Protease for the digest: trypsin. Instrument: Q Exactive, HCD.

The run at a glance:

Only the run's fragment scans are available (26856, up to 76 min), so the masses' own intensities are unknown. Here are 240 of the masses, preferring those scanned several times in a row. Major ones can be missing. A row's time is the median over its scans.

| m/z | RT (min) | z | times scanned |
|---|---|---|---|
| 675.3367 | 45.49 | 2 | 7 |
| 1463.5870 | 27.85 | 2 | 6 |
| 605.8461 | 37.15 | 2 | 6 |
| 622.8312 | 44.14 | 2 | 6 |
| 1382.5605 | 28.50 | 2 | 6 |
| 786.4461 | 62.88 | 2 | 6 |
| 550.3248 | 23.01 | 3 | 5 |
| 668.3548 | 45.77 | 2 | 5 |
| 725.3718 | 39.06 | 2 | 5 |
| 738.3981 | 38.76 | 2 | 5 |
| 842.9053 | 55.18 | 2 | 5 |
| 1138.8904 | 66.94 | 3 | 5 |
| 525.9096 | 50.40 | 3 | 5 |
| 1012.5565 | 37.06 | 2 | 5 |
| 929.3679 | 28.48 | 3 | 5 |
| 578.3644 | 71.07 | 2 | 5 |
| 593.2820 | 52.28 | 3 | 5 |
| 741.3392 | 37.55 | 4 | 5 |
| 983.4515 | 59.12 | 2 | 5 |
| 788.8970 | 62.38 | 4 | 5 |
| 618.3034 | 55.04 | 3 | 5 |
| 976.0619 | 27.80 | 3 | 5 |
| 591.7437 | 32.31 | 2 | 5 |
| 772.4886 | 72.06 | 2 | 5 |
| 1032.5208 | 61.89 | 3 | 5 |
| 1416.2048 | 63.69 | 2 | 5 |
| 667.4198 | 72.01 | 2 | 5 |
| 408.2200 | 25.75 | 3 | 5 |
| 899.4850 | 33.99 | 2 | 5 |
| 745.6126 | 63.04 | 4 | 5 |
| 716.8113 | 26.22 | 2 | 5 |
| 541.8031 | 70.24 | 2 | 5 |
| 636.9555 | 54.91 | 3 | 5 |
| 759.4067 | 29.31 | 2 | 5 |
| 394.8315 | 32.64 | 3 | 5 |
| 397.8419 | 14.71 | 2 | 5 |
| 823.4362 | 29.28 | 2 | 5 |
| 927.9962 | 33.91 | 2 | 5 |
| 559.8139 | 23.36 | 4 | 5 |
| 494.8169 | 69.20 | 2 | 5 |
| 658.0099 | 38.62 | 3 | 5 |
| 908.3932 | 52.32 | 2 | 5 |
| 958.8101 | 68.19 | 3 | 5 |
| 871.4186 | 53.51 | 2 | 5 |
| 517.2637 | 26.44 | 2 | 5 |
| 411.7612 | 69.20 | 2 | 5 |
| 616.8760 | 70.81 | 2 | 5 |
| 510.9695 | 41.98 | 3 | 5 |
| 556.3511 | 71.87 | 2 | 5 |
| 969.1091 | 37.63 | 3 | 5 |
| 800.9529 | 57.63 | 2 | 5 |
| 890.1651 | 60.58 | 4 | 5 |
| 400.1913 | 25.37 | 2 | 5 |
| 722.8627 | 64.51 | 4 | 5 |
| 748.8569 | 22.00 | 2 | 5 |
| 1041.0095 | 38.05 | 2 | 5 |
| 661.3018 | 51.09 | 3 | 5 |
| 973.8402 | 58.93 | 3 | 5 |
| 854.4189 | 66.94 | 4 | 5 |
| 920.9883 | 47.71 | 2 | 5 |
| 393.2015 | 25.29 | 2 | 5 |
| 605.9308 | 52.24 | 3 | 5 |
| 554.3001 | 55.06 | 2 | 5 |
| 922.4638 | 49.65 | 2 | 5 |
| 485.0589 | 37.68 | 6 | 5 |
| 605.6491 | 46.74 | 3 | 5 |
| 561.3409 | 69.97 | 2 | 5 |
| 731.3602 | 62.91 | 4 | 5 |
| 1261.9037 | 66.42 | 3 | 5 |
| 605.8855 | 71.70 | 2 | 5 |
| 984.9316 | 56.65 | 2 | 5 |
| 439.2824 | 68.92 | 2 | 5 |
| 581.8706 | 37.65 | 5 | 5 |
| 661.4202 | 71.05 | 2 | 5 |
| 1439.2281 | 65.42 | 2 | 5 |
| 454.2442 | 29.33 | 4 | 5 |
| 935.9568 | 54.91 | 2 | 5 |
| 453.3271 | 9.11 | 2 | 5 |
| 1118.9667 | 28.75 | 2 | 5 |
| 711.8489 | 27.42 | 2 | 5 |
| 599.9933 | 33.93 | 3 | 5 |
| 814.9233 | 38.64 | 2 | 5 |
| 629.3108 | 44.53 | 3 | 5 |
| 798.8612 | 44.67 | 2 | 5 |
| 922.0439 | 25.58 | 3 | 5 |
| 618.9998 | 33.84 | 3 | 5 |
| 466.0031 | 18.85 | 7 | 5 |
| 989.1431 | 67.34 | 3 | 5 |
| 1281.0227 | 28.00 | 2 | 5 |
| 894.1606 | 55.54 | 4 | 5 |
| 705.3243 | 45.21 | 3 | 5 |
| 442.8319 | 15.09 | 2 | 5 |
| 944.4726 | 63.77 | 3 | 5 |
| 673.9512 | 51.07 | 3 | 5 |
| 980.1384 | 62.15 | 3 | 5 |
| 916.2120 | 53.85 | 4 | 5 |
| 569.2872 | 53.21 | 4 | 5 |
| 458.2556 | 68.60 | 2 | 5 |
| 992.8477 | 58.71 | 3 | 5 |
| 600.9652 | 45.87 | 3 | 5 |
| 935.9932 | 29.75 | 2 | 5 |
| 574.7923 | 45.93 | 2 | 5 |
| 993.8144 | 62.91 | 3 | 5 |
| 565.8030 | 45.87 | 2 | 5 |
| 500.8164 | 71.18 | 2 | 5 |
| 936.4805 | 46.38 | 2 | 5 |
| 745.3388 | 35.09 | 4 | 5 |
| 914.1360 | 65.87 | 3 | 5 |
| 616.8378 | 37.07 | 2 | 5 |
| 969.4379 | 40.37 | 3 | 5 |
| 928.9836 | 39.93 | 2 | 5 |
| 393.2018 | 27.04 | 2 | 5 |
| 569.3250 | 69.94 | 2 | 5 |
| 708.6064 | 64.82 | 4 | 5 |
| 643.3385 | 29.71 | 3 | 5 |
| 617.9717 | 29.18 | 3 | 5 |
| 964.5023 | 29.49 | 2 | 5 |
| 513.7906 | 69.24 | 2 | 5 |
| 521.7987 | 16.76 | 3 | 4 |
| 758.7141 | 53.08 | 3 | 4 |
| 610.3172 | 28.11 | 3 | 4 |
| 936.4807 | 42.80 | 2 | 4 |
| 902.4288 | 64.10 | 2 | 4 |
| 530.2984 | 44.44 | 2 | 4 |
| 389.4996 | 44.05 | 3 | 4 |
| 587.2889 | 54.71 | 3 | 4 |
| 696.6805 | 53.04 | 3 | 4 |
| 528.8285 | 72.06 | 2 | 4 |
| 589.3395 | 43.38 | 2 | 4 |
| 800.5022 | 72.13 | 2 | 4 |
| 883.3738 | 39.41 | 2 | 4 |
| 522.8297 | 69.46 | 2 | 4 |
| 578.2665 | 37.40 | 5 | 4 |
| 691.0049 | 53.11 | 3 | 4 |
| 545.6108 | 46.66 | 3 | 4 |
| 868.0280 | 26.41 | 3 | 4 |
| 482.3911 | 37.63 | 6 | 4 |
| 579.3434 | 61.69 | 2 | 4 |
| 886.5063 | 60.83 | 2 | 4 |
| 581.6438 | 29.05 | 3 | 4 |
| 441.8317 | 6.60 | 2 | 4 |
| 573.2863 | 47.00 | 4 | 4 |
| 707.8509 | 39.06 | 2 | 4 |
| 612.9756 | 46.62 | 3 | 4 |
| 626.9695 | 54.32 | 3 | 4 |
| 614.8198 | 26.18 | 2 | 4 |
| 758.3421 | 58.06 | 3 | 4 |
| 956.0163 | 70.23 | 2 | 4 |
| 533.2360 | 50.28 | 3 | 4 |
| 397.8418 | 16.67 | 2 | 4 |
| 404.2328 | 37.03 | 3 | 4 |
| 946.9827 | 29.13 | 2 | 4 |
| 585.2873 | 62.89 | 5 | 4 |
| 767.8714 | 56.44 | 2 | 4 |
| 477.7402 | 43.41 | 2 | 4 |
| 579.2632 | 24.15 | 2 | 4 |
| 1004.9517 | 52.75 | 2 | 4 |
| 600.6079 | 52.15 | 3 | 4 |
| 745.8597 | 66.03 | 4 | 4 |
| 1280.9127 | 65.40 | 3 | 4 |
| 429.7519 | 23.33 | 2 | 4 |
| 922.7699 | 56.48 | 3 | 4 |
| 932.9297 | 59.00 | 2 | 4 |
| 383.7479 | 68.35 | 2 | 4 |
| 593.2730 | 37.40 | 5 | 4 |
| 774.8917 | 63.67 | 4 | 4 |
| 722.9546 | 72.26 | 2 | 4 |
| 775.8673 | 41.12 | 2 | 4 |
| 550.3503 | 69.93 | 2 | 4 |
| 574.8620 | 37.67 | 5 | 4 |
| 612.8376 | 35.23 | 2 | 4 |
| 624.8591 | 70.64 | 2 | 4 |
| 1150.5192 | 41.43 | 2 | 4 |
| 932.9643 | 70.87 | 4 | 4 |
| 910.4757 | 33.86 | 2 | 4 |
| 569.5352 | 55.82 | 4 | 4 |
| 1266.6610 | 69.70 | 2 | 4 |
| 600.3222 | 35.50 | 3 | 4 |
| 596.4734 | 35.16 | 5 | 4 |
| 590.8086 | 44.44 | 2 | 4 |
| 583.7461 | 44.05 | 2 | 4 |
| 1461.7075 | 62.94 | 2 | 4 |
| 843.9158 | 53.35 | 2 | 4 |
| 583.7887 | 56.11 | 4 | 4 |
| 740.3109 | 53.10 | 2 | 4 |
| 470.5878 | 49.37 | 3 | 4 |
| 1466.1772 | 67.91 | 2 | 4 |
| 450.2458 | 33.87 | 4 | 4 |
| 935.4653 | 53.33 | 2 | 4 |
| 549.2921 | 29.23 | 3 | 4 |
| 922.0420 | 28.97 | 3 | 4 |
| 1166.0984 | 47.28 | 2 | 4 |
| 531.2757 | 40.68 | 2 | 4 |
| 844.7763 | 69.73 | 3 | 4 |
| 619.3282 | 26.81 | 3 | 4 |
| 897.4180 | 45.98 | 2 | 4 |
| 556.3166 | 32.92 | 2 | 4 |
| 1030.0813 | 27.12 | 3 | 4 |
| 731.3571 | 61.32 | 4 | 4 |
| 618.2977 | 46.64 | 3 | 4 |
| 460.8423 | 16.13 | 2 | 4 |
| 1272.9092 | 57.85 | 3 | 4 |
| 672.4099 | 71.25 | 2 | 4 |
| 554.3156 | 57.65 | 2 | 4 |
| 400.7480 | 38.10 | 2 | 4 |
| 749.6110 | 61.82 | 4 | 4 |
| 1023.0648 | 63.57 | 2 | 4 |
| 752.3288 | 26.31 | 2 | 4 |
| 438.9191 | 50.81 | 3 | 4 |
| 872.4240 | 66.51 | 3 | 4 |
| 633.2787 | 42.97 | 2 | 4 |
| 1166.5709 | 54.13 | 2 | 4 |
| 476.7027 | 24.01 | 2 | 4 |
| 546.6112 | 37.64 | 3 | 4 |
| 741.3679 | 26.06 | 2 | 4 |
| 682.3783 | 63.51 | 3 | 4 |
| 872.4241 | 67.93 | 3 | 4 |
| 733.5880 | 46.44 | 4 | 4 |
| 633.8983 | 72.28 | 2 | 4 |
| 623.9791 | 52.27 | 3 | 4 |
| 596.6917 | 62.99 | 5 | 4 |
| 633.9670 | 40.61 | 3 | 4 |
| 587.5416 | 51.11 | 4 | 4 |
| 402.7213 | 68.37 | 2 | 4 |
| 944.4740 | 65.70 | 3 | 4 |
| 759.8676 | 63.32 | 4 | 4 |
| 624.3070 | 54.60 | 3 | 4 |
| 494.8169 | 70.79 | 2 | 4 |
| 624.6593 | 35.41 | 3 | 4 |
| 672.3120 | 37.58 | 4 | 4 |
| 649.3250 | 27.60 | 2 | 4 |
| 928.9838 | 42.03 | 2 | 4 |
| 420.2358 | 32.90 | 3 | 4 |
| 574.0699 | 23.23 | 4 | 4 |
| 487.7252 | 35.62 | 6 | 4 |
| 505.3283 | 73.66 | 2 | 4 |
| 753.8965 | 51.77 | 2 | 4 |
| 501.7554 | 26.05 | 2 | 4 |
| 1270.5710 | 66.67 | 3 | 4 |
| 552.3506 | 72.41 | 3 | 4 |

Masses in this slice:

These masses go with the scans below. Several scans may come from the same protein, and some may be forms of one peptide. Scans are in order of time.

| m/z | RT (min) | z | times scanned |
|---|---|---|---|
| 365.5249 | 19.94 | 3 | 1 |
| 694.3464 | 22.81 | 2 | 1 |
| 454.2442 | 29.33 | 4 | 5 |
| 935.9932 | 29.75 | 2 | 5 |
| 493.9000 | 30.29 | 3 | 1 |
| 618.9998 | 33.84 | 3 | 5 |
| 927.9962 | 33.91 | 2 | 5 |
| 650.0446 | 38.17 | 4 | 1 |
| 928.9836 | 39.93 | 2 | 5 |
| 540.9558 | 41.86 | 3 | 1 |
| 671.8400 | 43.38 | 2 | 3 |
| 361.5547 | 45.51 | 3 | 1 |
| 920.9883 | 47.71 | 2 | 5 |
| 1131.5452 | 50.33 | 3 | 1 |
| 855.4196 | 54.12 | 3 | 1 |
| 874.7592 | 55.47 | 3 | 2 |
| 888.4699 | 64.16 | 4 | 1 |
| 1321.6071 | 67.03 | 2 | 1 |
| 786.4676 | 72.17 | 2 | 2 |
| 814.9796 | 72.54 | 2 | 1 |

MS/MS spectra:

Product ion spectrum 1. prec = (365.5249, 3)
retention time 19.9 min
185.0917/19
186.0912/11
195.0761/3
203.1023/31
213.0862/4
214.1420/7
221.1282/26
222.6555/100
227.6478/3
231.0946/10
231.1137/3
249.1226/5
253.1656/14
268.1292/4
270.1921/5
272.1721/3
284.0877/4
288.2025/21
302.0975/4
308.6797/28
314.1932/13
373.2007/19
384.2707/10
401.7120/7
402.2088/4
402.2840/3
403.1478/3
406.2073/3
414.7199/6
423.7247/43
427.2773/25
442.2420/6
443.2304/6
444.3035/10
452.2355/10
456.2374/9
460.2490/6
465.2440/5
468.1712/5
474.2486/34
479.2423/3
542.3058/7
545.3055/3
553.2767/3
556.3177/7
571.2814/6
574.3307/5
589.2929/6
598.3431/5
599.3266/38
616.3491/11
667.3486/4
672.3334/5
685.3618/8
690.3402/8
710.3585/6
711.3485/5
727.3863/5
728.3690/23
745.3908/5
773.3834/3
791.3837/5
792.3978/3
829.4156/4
Candidate peptides:
1) FTTEGDLRR, probability 99%
Fragment annotation:
* 444.3035 = y3
* 222.6555 = y3++
* 616.3491 = y5
* 308.6797 = y5++
* 745.3908 = y6
* 373.2007 = y6++
* 423.7247 = y7++
* 474.2486 = y8++
* 249.1226 = b2
* 314.1932 = y2-NH3
* 427.2773 = y3-NH3
* 214.1420 = y3-NH3++
* 542.3058 = y4-NH3
* 598.3431 = y5-H2O
* 599.3266 = y5-NH3
* 727.3863 = y6-H2O
* 728.3690 = y6-NH3
* 829.4156 = y7-NH3
* 414.7199 = y7-H2O++
* 465.2440 = y8-H2O++
* 231.1137 = b2-H2O
* 221.1282 = a2
* 185.0917 = TT-H2O internal
* 203.1023 = TT internal
* 270.1921 = LR internal
* 284.0877 = EGD-H2O internal
* 302.0975 = EGD internal
* 403.1478 = TEGD internal
* 442.2420 = GDLR internal

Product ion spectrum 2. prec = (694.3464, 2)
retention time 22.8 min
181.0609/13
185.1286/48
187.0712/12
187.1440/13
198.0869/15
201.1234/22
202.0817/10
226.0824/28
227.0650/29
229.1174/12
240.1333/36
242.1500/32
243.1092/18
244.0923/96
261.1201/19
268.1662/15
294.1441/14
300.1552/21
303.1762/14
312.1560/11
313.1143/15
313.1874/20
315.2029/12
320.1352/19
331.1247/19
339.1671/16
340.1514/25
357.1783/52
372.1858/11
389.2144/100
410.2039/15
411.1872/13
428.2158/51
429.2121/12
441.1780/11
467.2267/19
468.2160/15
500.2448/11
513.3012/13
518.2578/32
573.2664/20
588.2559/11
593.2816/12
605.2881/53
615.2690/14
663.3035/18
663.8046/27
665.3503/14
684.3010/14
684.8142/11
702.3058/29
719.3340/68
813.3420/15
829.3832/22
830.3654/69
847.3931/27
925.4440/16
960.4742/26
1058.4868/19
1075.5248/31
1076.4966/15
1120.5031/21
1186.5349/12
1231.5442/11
Candidate peptides:
1) ALQDLQNSEKGGQ, probability 99%
Fragment annotation:
* 261.1201 = y3
* 389.2144 = y4
* 518.2578 = y5
* 605.2881 = y6
* 719.3340 = y7
* 847.3931 = y8
* 960.4742 = y9
* 185.1286 = b2
* 313.1874 = b3
* 428.2158 = b4
* 187.0712 = y2-NH3
* 243.1092 = y3-H2O
* 244.0923 = y3-NH3
* 372.1858 = y4-NH3
* 500.2448 = y5-H2O
* 294.1441 = y6-H2O++
* 702.3058 = y7-NH3
* 829.3832 = y8-H2O
* 830.3654 = y8-NH3
* 1058.4868 = y10-NH3
* 1186.5349 = y11-NH3
* 593.2816 = y11-H2O++
* 410.2039 = b4-H2O
* 411.1872 = b4-NH3
* 201.1234 = DL-CO internal
* 202.0817 = NS internal
* 229.1174 = DL internal
* 242.1500 = LQ internal
* 313.1143 = NSE-H2O internal
* 331.1247 = NSE internal
* 357.1783 = LQD internal

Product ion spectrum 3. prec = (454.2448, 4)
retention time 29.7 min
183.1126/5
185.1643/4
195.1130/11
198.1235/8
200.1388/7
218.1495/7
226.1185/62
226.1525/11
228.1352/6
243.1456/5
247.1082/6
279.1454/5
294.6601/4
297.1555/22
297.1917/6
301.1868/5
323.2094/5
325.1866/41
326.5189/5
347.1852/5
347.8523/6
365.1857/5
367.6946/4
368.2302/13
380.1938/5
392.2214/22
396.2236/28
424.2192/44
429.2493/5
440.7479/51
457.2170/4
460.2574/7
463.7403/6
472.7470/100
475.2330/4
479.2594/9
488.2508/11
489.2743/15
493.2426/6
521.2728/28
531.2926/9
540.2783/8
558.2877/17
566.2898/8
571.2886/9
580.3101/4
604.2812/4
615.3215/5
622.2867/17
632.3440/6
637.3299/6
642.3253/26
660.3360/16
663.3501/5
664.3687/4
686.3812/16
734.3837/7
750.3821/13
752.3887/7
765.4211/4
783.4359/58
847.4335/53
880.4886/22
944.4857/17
Candidate peptides:
1) APQVYTIPPPKEQM(ox)AK, probability 99%
Fragment annotation:
* 218.1495 = y2
* 365.1857 = y3
* 493.2426 = y4
* 622.2867 = y5
* 750.3821 = y6
* 847.4335 = y7
* 424.2192 = y7++
* 944.4857 = y8
* 472.7470 = y8++
* 521.2728 = y9++
* 347.8523 = y9+++
* 297.1555 = b3
* 396.2236 = b4
* 660.3360 = b6
* 200.1388 = y2-H2O
* 301.1868 = y3-CH4SO
* 475.2330 = y4-H2O
* 558.2877 = y5-CH4SO
* 604.2812 = y5-H2O
* 686.3812 = y6-CH4SO
* 783.4359 = y7-CH4SO
* 392.2214 = y7-CH4SO++
* 880.4886 = y8-CH4SO
* 440.7479 = y8-CH4SO++
* 463.7403 = y8-H2O++
* 489.2743 = y9-CH4SO++
* 279.1454 = b3-H2O
* 642.3253 = b6-H2O
* 368.2302 = a4
* 632.3440 = a6
* 195.1130 = PP internal
* 198.1235 = PQ-CO internal
* 226.1185 = PQ internal
* 226.1525 = PK internal
* 228.1352 = QV internal
* 323.2094 = PPK internal
* 325.1866 = PQV internal
* 488.2508 = PQVY internal
* 580.3101 = PPKEQ internal

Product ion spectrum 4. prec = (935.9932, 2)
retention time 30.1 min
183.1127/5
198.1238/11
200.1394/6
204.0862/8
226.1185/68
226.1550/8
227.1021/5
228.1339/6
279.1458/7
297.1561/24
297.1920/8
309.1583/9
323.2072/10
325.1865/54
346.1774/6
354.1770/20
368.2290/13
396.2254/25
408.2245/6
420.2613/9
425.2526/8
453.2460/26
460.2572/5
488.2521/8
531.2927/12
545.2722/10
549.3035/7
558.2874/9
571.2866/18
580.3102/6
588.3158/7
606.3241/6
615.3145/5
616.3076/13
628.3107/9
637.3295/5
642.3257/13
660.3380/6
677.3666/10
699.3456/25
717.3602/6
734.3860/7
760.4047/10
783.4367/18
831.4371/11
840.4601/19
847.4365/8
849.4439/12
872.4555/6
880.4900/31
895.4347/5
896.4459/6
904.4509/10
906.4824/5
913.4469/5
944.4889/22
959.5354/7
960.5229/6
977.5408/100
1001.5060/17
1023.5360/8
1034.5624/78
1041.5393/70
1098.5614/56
Relative to scan 3, the neutral mass is about 57.02 Da heavier. The peaks in common include scan 3's y7 and y8. Shifted by that mass: that scan's b3 to 354.1770, b4 to 453.2460, b6 to 717.3602.
Candidate peptides:
1) (cam)-APQVYTIPPPKEQM(ox)AK, probability 60%
2) other, probability 40%
Fragment annotation:
* 847.4365 = y7
* 944.4889 = y8
* 1041.5393 = y9
* 226.1185 = b2
* 354.1770 = b3
* 453.2460 = b4
* 616.3076 = b5
* 717.3602 = b6
* 200.1394 = y2-H2O
* 558.2874 = y5-CH4SO
* 783.4367 = y7-CH4SO
* 880.4900 = y8-CH4SO
* 977.5408 = y9-CH4SO
* 1023.5360 = y9-H2O
* 699.3456 = b6-H2O
* 198.1238 = a2
* 425.2526 = a4
* 588.3158 = a5
* 323.2072 = PPK internal
* 325.1865 = PQV internal
* 420.2613 = PPPK internal
* 488.2521 = PQVY internal
* 549.3035 = PPPKE internal
* 580.3102 = PPKEQ internal
* 677.3666 = PPPKEQ internal

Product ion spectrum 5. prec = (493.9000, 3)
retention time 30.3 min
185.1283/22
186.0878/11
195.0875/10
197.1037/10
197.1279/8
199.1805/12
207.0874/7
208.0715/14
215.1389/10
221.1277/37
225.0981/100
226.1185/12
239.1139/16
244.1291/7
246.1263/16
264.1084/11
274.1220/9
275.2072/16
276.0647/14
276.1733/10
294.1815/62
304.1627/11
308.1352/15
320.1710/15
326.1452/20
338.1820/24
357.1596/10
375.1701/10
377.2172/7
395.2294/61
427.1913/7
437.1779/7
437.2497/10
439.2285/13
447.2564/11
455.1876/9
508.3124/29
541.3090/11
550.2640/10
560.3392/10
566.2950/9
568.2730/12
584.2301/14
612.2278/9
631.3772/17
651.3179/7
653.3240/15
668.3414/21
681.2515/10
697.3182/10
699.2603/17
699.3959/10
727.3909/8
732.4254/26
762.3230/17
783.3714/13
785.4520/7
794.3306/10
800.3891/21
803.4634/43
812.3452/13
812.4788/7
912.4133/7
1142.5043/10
Candidate peptides:
1) ISHTEEDC(cam)LTFK, probability 99%
Fragment annotation:
* 294.1815 = y2
* 395.2294 = y3
* 508.3124 = y4
* 668.3414 = y5
* 783.3714 = y6
* 912.4133 = y7
* 1142.5043 = y9
* 427.1913 = y10+++
* 338.1820 = b3
* 439.2285 = b4
* 568.2730 = b5
* 697.3182 = b6
* 812.3452 = b7
* 276.1733 = y2-H2O
* 377.2172 = y3-H2O
* 651.3179 = y5-NH3
* 320.1710 = b3-H2O
* 550.2640 = b5-H2O
* 794.3306 = b7-H2O
* 308.1352 = SHT-H2O internal
* 326.1452 = SHT internal
* 357.1596 = C(cam)LT-H2O internal
* 375.1701 = C(cam)LT internal
* 455.1876 = SHTE internal

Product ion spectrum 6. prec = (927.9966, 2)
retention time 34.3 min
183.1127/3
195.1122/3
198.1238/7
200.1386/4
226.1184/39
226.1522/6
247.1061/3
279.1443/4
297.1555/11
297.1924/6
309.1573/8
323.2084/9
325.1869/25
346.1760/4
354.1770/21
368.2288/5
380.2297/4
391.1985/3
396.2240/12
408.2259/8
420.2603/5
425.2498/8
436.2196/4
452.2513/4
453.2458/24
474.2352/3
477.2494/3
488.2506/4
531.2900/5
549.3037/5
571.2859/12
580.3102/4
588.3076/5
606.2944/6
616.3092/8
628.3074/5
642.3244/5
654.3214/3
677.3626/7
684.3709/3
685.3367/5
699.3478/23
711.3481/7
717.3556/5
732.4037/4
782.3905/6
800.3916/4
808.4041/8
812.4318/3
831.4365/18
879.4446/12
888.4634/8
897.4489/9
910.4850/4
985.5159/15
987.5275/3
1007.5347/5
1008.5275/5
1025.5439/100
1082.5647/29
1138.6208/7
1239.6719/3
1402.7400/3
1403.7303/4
Candidate peptides:
1) (cam)-APQVYTIPPPKEQMAK, probability 70%
2) other, probability 30%
Fragment annotation:
* 477.2494 = y4
* 606.2944 = y5
* 831.4365 = y7
* 1025.5439 = y9
* 1138.6208 = y10
* 1239.6719 = y11
* 1402.7400 = y12
* 226.1184 = b2
* 354.1770 = b3
* 453.2458 = b4
* 616.3092 = b5
* 717.3556 = b6
* 200.1386 = y2-H2O
* 436.2196 = b4-NH3
* 699.3478 = b6-H2O
* 812.4318 = b7-H2O
* 198.1238 = a2
* 425.2498 = a4
* 195.1122 = PP internal
* 323.2084 = PPK internal
* 325.1869 = PQV internal
* 391.1985 = QVY internal
* 420.2603 = PPPK internal
* 452.2513 = PPKE internal
* 488.2506 = PQVY internal
* 549.3037 = PPPKE internal
* 580.3102 = PPKEQ internal
* 677.3626 = PPPKEQ internal
* 685.3367 = PKEQMA internal
* 711.3481 = PPKEQM internal

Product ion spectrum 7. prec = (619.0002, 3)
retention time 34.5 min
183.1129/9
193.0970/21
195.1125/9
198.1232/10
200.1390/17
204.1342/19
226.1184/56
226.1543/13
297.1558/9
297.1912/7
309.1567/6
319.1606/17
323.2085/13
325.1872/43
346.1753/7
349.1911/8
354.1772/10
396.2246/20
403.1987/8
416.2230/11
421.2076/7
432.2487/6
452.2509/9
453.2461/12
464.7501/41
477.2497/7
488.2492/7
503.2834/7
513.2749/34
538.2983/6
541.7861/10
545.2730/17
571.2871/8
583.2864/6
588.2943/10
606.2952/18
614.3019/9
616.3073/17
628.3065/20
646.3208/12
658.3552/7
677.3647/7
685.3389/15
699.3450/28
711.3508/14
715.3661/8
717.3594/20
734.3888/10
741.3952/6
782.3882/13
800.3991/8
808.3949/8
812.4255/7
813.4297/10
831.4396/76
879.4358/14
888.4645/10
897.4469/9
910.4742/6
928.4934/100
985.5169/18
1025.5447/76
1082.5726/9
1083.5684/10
Candidate peptides:
1) (cam)-APQVYTIPPPKEQMAK, probability 70%
2) other, probability 30%
Fragment annotation:
* 349.1911 = y3
* 477.2497 = y4
* 606.2952 = y5
* 734.3888 = y6
* 831.4396 = y7
* 416.2230 = y7++
* 928.4934 = y8
* 464.7501 = y8++
* 1025.5447 = y9
* 513.2749 = y9++
* 226.1184 = b2
* 354.1772 = b3
* 453.2461 = b4
* 616.3073 = b5
* 717.3594 = b6
* 200.1390 = y2-H2O
* 699.3450 = b6-H2O
* 812.4255 = b7-H2O
* 910.4742 = b8-NH3
* 198.1232 = a2
* 195.1125 = PP internal
* 226.1543 = PK internal
* 323.2085 = PPK internal
* 325.1872 = PQV internal
* 452.2509 = PPKE internal
* 488.2492 = PQVY internal
* 677.3647 = PPPKEQ internal
* 685.3389 = PKEQMA internal
* 711.3508 = PPKEQM internal

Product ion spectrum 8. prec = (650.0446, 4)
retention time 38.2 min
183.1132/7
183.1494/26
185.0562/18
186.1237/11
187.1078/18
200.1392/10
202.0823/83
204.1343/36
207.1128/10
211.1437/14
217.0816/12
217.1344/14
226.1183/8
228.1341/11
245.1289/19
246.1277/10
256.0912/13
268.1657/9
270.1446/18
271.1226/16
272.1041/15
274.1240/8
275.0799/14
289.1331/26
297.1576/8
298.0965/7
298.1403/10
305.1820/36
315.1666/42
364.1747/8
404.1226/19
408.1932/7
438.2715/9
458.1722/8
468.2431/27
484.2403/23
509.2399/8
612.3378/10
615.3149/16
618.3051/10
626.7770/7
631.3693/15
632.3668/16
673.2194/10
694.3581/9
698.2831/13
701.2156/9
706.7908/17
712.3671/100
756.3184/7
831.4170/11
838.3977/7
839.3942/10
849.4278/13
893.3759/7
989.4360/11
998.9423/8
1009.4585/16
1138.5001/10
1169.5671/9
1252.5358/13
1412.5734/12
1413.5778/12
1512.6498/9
Candidate peptides:
1) SNLC(cam)KPLGTDVC(cam)NEC(cam)HPFYTGK, probability 99%
Fragment annotation:
* 204.1343 = y2
* 305.1820 = y3
* 468.2431 = y4
* 615.3149 = y5
* 712.3671 = y6
* 849.4278 = y7
* 1009.4585 = y8
* 1138.5001 = y9
* 1252.5358 = y10
* 626.7770 = y10++
* 1412.5734 = y11
* 706.7908 = y11++
* 756.3184 = y12++
* 202.0823 = b2
* 315.1666 = b3
* 186.1237 = y2-H2O
* 187.1078 = y2-NH3
* 694.3581 = y6-H2O
* 831.4170 = y7-H2O
* 698.2831 = y11-NH3++
* 989.4360 = y17-NH3++
* 185.0562 = b2-NH3
* 297.1576 = b3-H2O
* 298.1403 = b3-NH3
* 458.1722 = b4-NH3
* 183.1494 = PL-CO internal
* 200.1392 = NL-CO internal
* 211.1437 = PL internal
* 217.0816 = TD internal
* 217.1344 = PF-CO internal
* 228.1341 = NL internal
* 245.1289 = PF internal
* 246.1277 = LC(cam)-CO internal
* 268.1657 = PLG internal
* 274.1240 = LC(cam) internal
* 275.0799 = C(cam)N internal
* 289.1331 = C(cam)K internal
* 298.0965 = C(cam)H internal
* 404.1226 = C(cam)NE internal
* 408.1932 = PFY internal
* 484.2403 = PLGTD internal
* 509.2399 = PFYT internal
* 1413.5778 = y11 isotope

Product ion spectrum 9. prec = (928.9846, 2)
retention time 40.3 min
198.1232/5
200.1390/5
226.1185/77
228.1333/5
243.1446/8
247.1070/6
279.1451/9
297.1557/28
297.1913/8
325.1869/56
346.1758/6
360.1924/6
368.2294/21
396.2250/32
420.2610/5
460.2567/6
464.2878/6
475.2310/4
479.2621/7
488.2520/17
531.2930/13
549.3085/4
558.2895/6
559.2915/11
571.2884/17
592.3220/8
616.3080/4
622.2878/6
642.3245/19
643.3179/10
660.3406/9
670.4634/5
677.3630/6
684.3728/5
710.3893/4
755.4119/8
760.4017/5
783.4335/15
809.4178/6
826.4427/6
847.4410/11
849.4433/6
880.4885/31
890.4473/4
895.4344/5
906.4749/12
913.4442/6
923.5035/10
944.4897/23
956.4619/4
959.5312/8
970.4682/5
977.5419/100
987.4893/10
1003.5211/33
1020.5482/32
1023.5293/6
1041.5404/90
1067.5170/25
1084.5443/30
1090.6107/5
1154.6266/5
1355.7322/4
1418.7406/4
Compared with scan 3, this peptide measures about 43.00 Da heavier. Recurring here: that scan's b3, b4, b6 and y5. Shifted by that mass: that scan's y7 to 890.4473, y8 to 987.4893.
Candidate peptides:
1) APQVYTIPPPK(carb)EQM(ox)AK, probability 70%
2) other, probability 30%
Fragment annotation:
* 622.2878 = y5
* 890.4473 = y7
* 987.4893 = y8
* 1084.5443 = y9
* 297.1557 = b3
* 396.2250 = b4
* 559.2915 = b5
* 660.3406 = b6
* 200.1390 = y2-H2O
* 475.2310 = y4-H2O
* 558.2895 = y5-CH4SO
* 826.4427 = y7-CH4SO
* 970.4682 = y8-NH3
* 1020.5482 = y9-CH4SO
* 1067.5170 = y9-NH3
* 279.1451 = b3-H2O
* 642.3245 = b6-H2O
* 643.3179 = b6-NH3
* 755.4119 = b7-H2O
* 368.2294 = a4
* 531.2930 = a5
* 325.1869 = PQV internal
* 488.2520 = PQVY internal

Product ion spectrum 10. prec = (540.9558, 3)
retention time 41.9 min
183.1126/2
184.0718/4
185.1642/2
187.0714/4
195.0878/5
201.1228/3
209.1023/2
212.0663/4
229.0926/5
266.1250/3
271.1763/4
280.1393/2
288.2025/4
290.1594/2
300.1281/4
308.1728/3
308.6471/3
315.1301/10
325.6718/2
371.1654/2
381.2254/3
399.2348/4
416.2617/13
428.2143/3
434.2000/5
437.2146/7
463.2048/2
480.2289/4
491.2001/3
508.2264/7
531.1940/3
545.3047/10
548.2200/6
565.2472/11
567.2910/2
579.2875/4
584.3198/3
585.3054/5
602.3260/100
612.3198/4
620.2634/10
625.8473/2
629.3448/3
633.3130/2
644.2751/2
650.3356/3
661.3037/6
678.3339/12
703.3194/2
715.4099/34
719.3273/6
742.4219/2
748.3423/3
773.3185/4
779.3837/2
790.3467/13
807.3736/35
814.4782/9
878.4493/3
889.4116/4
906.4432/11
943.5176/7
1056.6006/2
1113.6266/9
Candidate peptides:
1) NNAAHGIEVIGEQLR, probability 99%
Fragment annotation:
* 288.2025 = y2
* 416.2617 = y3
* 545.3047 = y4
* 602.3260 = y5
* 715.4099 = y6
* 814.4782 = y7
* 943.5176 = y8
* 1056.6006 = y9
* 1113.6266 = y10
* 625.8473 = y11++
* 229.0926 = b2
* 300.1281 = b3
* 371.1654 = b4
* 508.2264 = b5
* 565.2472 = b6
* 678.3339 = b7
* 807.3736 = b8
* 906.4432 = b9
* 271.1763 = y2-NH3
* 399.2348 = y3-NH3
* 584.3198 = y5-H2O
* 585.3054 = y5-NH3
* 212.0663 = b2-NH3
* 491.2001 = b5-NH3
* 548.2200 = b6-NH3
* 661.3037 = b7-NH3
* 790.3467 = b8-NH3
* 889.4116 = b9-NH3
* 480.2289 = a5
* 650.3356 = a7
* 779.3837 = a8
* 878.4493 = a9
* 187.0714 = GE internal
* 195.0878 = HG internal
* 209.1023 = AH internal
* 266.1250 = AHG internal
* 280.1393 = AAH internal
* 308.1728 = HGI internal
* 315.1301 = GEQ internal
* 428.2143 = IGEQ internal
* 437.2146 = HGIE internal

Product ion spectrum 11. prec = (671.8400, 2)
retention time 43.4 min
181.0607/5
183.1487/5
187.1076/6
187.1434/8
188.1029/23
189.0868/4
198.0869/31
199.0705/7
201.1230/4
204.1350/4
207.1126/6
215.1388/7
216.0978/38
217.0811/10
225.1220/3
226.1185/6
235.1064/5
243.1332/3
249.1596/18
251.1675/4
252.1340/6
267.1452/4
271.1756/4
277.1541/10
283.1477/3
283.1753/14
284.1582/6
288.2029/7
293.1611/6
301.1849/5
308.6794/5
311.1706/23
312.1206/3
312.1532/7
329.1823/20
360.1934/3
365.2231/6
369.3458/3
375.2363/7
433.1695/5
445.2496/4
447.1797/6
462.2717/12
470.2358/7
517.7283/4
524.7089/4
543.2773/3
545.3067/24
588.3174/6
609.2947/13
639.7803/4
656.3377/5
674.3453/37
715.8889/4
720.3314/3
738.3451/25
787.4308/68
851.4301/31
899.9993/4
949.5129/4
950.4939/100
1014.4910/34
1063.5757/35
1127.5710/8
Candidate peptides:
1) NTLYLEM(ox)SSLR, probability 99%
Fragment annotation:
* 288.2029 = y2
* 375.2363 = y3
* 462.2717 = y4
* 738.3451 = y6
* 851.4301 = y7
* 1014.4910 = y8
* 1127.5710 = y9
* 216.0978 = b2
* 329.1823 = b3
* 271.1756 = y2-NH3
* 545.3067 = y5-CH4SO
* 674.3453 = y6-CH4SO
* 720.3314 = y6-H2O
* 787.4308 = y7-CH4SO
* 950.4939 = y8-CH4SO
* 1063.5757 = y9-CH4SO
* 198.0869 = b2-H2O
* 199.0705 = b2-NH3
* 311.1706 = b3-H2O
* 312.1532 = b3-NH3
* 188.1029 = a2
* 301.1849 = a3

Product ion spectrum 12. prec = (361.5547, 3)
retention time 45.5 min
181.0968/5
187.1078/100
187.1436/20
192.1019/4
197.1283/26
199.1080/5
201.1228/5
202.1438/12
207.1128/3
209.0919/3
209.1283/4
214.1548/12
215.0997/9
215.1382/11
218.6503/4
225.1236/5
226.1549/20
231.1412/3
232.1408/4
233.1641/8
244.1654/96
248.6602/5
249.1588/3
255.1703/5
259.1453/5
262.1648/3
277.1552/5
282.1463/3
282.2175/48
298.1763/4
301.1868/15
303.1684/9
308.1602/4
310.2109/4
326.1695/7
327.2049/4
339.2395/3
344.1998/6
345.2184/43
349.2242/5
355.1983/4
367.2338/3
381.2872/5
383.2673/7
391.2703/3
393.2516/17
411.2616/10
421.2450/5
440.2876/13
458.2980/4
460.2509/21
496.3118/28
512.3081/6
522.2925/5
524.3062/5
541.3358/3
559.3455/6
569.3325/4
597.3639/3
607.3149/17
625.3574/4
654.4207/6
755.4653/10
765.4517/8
Candidate peptides:
1) DVLT(-h2o)ITLTPK, probability 60%
2) DVLTIT(-h2o)LTPK, probability 10%
3) D(-h2o)VLTITLTPK, probability 10%
4) other, probability 20%
The peaks do not settle the modification site.
Fragment annotation (top candidate):
* 244.1654 = y2
* 345.2184 = y3
* 458.2980 = y4
* 559.3455 = y5
* 755.4653 = y7
* 215.0997 = b2
* 524.3062 = b5
* 625.3574 = b6
* 226.1549 = y2-H2O
* 327.2049 = y3-H2O
* 440.2876 = y4-H2O
* 541.3358 = y5-H2O
* 654.4207 = y6-H2O
* 187.1078 = a2
* 496.3118 = a5
* 597.3639 = a6
* 181.0968 = TP-H2O internal
* 187.1436 = IT-CO internal
* 197.1283 = LT(-h2o) internal
* 199.1080 = TP internal
* 215.1382 = IT internal
* 298.1763 = T(-h2o)IT internal
* 310.2109 = LT(-h2o)I internal
* 411.2616 = LT(-h2o)IT internal

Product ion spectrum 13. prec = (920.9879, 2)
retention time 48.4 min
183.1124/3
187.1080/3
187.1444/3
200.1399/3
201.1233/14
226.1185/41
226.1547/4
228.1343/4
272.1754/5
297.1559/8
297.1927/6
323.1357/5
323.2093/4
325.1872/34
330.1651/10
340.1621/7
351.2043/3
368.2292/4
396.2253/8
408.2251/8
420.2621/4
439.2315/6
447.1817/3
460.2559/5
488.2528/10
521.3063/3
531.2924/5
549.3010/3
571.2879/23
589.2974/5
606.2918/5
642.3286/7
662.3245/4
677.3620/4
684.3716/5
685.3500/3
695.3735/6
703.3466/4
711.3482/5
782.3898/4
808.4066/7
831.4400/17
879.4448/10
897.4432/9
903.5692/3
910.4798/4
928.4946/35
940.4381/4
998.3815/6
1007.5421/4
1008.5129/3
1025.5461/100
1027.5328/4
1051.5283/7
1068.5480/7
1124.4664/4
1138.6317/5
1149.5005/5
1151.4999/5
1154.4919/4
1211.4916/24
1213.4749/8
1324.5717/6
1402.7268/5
Candidate peptides:
1) (carb)-APQVYTIPPPKEQMAK, probability 40%
2) other, probability 60%
Fragment annotation:
* 606.2918 = y5
* 831.4400 = y7
* 928.4946 = y8
* 1025.5461 = y9
* 1138.6317 = y10
* 340.1621 = b3
* 439.2315 = b4
* 703.3466 = b6
* 200.1399 = y2-H2O
* 201.1233 = y2-NH3
* 910.4798 = y8-H2O
* 1007.5421 = y9-H2O
* 1008.5129 = y9-NH3
* 323.1357 = b3-NH3
* 323.2093 = PPK internal
* 325.1872 = PQV internal
* 420.2621 = PPPK internal
* 488.2528 = PQVY internal
* 549.3010 = PPPKE internal
* 589.2974 = PQVYT internal
* 677.3620 = PPPKEQ internal
* 711.3482 = PPKEQM internal

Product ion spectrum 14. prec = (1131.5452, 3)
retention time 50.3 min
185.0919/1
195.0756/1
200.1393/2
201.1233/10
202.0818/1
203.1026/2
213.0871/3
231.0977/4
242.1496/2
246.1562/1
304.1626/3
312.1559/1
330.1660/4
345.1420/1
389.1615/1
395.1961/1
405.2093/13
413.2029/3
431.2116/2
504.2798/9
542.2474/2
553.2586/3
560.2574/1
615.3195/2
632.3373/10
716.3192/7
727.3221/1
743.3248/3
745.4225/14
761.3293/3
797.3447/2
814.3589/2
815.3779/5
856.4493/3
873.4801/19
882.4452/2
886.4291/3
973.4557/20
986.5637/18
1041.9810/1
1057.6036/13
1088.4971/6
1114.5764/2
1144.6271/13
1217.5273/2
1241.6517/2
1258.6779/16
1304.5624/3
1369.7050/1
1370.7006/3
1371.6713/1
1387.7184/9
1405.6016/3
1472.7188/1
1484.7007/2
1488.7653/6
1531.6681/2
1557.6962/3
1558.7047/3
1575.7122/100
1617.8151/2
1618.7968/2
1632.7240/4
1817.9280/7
Candidate peptides:
1) ATLTAEKSSSTAYM(ox)QLSSLTSEDSAVYFC(cam)AR via the M+1 peak, probability 85%
2) other, probability 15%
Fragment annotation:
* 246.1562 = y2
* 553.2586 = y4
* 716.3192 = y5
* 815.3779 = y6
* 886.4291 = y7
* 973.4557 = y8
* 1088.4971 = y9
* 1217.5273 = y10
* 1304.5624 = y11
* 1405.6016 = y12
* 389.1615 = y3-NH3
* 1484.7007 = b28-H2O++

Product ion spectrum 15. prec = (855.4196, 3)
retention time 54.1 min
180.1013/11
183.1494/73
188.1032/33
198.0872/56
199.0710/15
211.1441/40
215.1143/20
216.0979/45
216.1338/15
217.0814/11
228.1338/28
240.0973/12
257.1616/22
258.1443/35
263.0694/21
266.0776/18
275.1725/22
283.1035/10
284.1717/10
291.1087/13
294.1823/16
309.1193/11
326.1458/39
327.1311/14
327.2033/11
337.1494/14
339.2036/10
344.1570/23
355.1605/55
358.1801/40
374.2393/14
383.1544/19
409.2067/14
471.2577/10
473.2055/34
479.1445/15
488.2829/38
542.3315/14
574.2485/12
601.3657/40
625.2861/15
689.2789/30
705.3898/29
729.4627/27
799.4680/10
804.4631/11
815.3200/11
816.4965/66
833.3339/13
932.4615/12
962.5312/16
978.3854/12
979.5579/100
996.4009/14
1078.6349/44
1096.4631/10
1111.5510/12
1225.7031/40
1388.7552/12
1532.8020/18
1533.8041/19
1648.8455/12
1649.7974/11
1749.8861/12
Candidate peptides:
1) NTQPIM(ox)DTDGSYFVYSKLNVQK, probability 99%
Fragment annotation:
* 275.1725 = y2
* 374.2393 = y3
* 488.2829 = y4
* 601.3657 = y5
* 729.4627 = y6
* 816.4965 = y7
* 979.5579 = y8
* 1078.6349 = y9
* 1225.7031 = y10
* 1388.7552 = y11
* 1532.8020 = y13
* 932.4615 = y16++
* 216.0979 = b2
* 344.1570 = b3
* 257.1616 = y2-H2O
* 258.1443 = y2-NH3
* 471.2577 = y4-NH3
* 799.4680 = y7-NH3
* 962.5312 = y8-NH3
* 198.0872 = b2-H2O
* 199.0710 = b2-NH3
* 326.1458 = b3-H2O
* 327.1311 = b3-NH3
* 188.1032 = a2
* 183.1494 = PI-CO internal
* 211.1441 = PI internal
* 216.1338 = SK internal
* 217.0814 = DT internal
* 228.1338 = LN internal
* 263.0694 = M(ox)D internal
* 327.2033 = LNV internal
* 339.2036 = QPI internal
* 358.1801 = PIM(ox) internal
* 473.2055 = PIM(ox)D internal
* 479.1445 = M(ox)DTD internal
* 689.2789 = PIM(ox)DTD internal
* 1533.8041 = y13 isotope

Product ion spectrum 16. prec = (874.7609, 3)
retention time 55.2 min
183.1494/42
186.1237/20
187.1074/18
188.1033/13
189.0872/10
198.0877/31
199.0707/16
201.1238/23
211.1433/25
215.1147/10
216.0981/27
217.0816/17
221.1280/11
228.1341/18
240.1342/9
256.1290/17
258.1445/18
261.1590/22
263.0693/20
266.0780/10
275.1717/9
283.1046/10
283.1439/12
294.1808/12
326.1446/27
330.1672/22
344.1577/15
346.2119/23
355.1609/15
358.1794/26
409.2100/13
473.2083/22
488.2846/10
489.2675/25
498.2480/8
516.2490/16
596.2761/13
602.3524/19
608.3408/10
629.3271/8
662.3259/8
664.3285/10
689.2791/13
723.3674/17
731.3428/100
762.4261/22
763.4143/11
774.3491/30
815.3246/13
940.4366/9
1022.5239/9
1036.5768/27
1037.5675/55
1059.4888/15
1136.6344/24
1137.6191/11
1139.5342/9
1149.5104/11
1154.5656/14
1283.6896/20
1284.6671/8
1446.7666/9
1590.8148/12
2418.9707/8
Candidate peptides:
1) NTQPIM(ox)DTDGSYFVYSK(cm)LNVQK, probability 35%
2) other, probability 65%
Fragment annotation:
* 275.1717 = y2
* 488.2846 = y4
* 1037.5675 = y8
* 1136.6344 = y9
* 1283.6896 = y10
* 1446.7666 = y11
* 1590.8148 = y13
* 216.0981 = b2
* 344.1577 = b3
* 258.1445 = y2-NH3
* 198.0877 = b2-H2O
* 199.0707 = b2-NH3
* 326.1446 = b3-H2O
* 188.1033 = a2
* 358.1794 = PIM(ox) internal
* 473.2083 = PIM(ox)D internal
* 689.2791 = PIM(ox)DTD internal

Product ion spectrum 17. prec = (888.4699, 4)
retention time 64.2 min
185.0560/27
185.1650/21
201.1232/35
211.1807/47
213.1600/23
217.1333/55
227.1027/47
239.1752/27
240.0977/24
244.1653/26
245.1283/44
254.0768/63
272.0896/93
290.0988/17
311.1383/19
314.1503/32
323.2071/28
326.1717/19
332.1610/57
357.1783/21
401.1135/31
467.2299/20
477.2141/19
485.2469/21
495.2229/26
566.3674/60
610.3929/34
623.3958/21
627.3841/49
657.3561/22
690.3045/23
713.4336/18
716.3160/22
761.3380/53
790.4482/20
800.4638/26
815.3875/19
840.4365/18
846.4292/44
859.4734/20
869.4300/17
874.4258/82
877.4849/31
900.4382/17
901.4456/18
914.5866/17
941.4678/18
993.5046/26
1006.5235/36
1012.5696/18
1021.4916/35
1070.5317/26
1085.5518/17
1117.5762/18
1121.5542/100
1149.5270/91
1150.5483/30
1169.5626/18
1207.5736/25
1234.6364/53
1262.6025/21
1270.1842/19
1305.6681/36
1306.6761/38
Candidate peptides:
1) DSSIPFSYIADGSGKPVGYSHDIQLAVVEQLKK via the M+2 peak, probability 60%
2) other, probability 40%
Fragment annotation:
* 1012.5696 = y18++
* 1234.6364 = y23++
* 1270.1842 = y24++
* 290.0988 = b3
* 627.3841 = y5-H2O
* 877.4849 = y15-NH3++
* 185.0560 = b2-H2O
* 272.0896 = b3-H2O
* 716.3160 = b7-H2O

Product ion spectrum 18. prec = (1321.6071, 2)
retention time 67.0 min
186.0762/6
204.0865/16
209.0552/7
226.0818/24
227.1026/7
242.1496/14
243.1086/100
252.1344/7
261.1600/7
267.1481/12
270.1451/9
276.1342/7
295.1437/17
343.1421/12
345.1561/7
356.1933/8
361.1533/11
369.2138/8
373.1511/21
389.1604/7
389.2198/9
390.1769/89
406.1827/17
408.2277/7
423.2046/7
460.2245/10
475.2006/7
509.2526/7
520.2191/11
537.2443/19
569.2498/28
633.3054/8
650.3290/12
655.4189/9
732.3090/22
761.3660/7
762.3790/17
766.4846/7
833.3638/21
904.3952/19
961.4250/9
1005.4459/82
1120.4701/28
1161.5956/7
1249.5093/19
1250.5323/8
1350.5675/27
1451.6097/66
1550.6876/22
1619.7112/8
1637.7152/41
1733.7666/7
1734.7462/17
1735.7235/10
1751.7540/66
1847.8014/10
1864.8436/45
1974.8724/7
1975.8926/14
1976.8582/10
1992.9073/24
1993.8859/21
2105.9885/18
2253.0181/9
Candidate peptides:
1) NQFFLQLNSVTTEDTATYYC(cam)AR, probability 90%
Fragment annotation:
* 406.1827 = y3
* 569.2498 = y4
* 732.3090 = y5
* 833.3638 = y6
* 904.3952 = y7
* 1005.4459 = y8
* 1120.4701 = y9
* 1249.5093 = y10
* 1350.5675 = y11
* 1451.6097 = y12
* 1550.6876 = y13
* 1637.7152 = y14
* 1751.7540 = y15
* 1864.8436 = y16
* 1992.9073 = y17
* 2105.9885 = y18
* 2253.0181 = y19
* 243.1086 = b2
* 390.1769 = b3
* 537.2443 = b4
* 650.3290 = b5
* 389.1604 = y3-NH3
* 1619.7112 = y14-H2O
* 1733.7666 = y15-H2O
* 1734.7462 = y15-NH3
* 1847.8014 = y16-NH3
* 1974.8724 = y17-H2O
* 1975.8926 = y17-NH3
* 226.0818 = b2-NH3
* 373.1511 = b3-NH3
* 520.2191 = b4-NH3
* 633.3054 = b5-NH3
* 761.3660 = b6-NH3
* 509.2526 = a4
* 242.1496 = LQ internal
* 261.1600 = FL internal
* 267.1481 = FF-CO internal
* 276.1342 = QF internal
* 295.1437 = FF internal
* 356.1933 = QLN internal
* 389.2198 = FLQ internal
* 408.2277 = FFL internal
* 423.2046 = QFF internal

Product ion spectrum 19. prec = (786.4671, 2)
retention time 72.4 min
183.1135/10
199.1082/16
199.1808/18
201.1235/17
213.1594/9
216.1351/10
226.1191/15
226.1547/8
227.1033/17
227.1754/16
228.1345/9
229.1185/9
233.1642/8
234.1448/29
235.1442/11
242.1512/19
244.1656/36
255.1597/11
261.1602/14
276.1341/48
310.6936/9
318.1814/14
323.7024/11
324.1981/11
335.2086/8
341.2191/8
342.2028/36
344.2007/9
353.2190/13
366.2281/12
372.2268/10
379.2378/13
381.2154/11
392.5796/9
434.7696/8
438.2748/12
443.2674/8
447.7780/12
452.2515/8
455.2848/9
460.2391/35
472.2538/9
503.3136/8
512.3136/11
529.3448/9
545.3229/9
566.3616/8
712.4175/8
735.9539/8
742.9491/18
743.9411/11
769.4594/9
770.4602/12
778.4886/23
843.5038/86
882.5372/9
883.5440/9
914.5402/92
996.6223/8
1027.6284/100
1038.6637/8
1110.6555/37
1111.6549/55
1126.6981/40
Candidate peptides:
1) GLFQVLAGGTVLQLR, probability 90%
Fragment annotation:
* 529.3448 = y4
* 843.5038 = y8
* 914.5402 = y9
* 1027.6284 = y10
* 1126.6981 = y11
* 318.1814 = b3
* 512.3136 = y4-NH3
* 769.4594 = y7-NH3
* 242.1512 = LAG internal
* 341.2191 = QVL internal

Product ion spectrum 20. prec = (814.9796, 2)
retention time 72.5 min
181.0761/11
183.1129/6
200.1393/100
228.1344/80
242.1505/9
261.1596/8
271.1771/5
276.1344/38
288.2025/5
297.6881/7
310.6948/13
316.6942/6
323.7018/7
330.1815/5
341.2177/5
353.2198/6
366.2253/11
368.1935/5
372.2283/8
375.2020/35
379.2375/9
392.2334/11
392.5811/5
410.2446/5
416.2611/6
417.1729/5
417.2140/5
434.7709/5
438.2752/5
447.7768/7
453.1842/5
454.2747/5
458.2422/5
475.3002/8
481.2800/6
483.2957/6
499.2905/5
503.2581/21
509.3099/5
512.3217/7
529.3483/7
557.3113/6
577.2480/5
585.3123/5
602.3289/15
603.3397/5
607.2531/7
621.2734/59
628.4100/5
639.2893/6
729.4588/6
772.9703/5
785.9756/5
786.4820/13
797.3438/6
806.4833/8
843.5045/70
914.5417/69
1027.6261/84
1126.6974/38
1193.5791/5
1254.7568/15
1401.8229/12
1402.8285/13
Compared with scan 19, the neutral mass is about 57.03 Da heavier. Shared peaks include that scan's y4, y8, y9, y10 and y11. Moved by the same mass: scan 19's b3 to 375.2020.
Candidate peptides:
1) (cam)-GLFQVLAGGTVLQLR, probability 70%
2) other, probability 30%
Fragment annotation:
* 288.2025 = y2
* 416.2611 = y3
* 529.3483 = y4
* 628.4100 = y5
* 729.4588 = y6
* 786.4820 = y7
* 843.5045 = y8
* 914.5417 = y9
* 1027.6261 = y10
* 1126.6974 = y11
* 1254.7568 = y12
* 1401.8229 = y13
* 228.1344 = b2
* 375.2020 = b3
* 503.2581 = b4
* 602.3289 = b5
* 271.1771 = y2-NH3
* 512.3217 = y4-NH3
* 200.1393 = a2
* 242.1505 = LQ internal
* 261.1596 = LF internal
* 276.1344 = FQ internal
* 341.2177 = QVL internal
* 1402.8285 = y13 isotope

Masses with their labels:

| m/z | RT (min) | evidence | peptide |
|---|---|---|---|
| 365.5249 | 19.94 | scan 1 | FTTEGDLRR |
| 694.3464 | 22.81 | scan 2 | ALQDLQNSEKGGQ |
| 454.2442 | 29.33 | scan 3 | APQVYTIPPPKEQM(ox)AK |
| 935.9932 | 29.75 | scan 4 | (cam)-APQVYTIPPPKEQM(ox)AK (uncertain) |
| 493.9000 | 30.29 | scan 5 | ISHTEEDC(cam)LTFK |
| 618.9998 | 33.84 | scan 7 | (cam)-APQVYTIPPPKEQMAK (uncertain) |
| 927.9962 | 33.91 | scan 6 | (cam)-APQVYTIPPPKEQMAK (uncertain) |
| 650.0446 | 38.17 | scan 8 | SNLC(cam)KPLGTDVC(cam)NEC(cam)HPFYTGK |
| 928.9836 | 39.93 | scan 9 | APQVYTIPPPK(carb)EQM(ox)AK (uncertain) |
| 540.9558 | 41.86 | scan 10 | NNAAHGIEVIGEQLR |
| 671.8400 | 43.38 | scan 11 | NTLYLEM(ox)SSLR |
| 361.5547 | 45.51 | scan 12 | DVLT(-h2o)ITLTPK (site uncertain) |
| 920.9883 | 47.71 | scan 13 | (carb)-APQVYTIPPPKEQMAK (only a guess) |
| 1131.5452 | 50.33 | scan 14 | ATLTAEKSSSTAYM(ox)QLSSLTSEDSAVYFC(cam)AR via the M+1 peak |
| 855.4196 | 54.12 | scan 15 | NTQPIM(ox)DTDGSYFVYSKLNVQK |
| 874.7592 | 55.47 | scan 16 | NTQPIM(ox)DTDGSYFVYSK(cm)LNVQK (only a guess) |
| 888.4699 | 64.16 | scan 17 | DSSIPFSYIADGSGKPVGYSHDIQLAVVEQLKK via the M+2 peak (uncertain) |
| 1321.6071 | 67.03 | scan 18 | NQFFLQLNSVTTEDTATYYC(cam)AR |
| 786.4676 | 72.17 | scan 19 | GLFQVLAGGTVLQLR |
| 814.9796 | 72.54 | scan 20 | (cam)-GLFQVLAGGTVLQLR (uncertain) |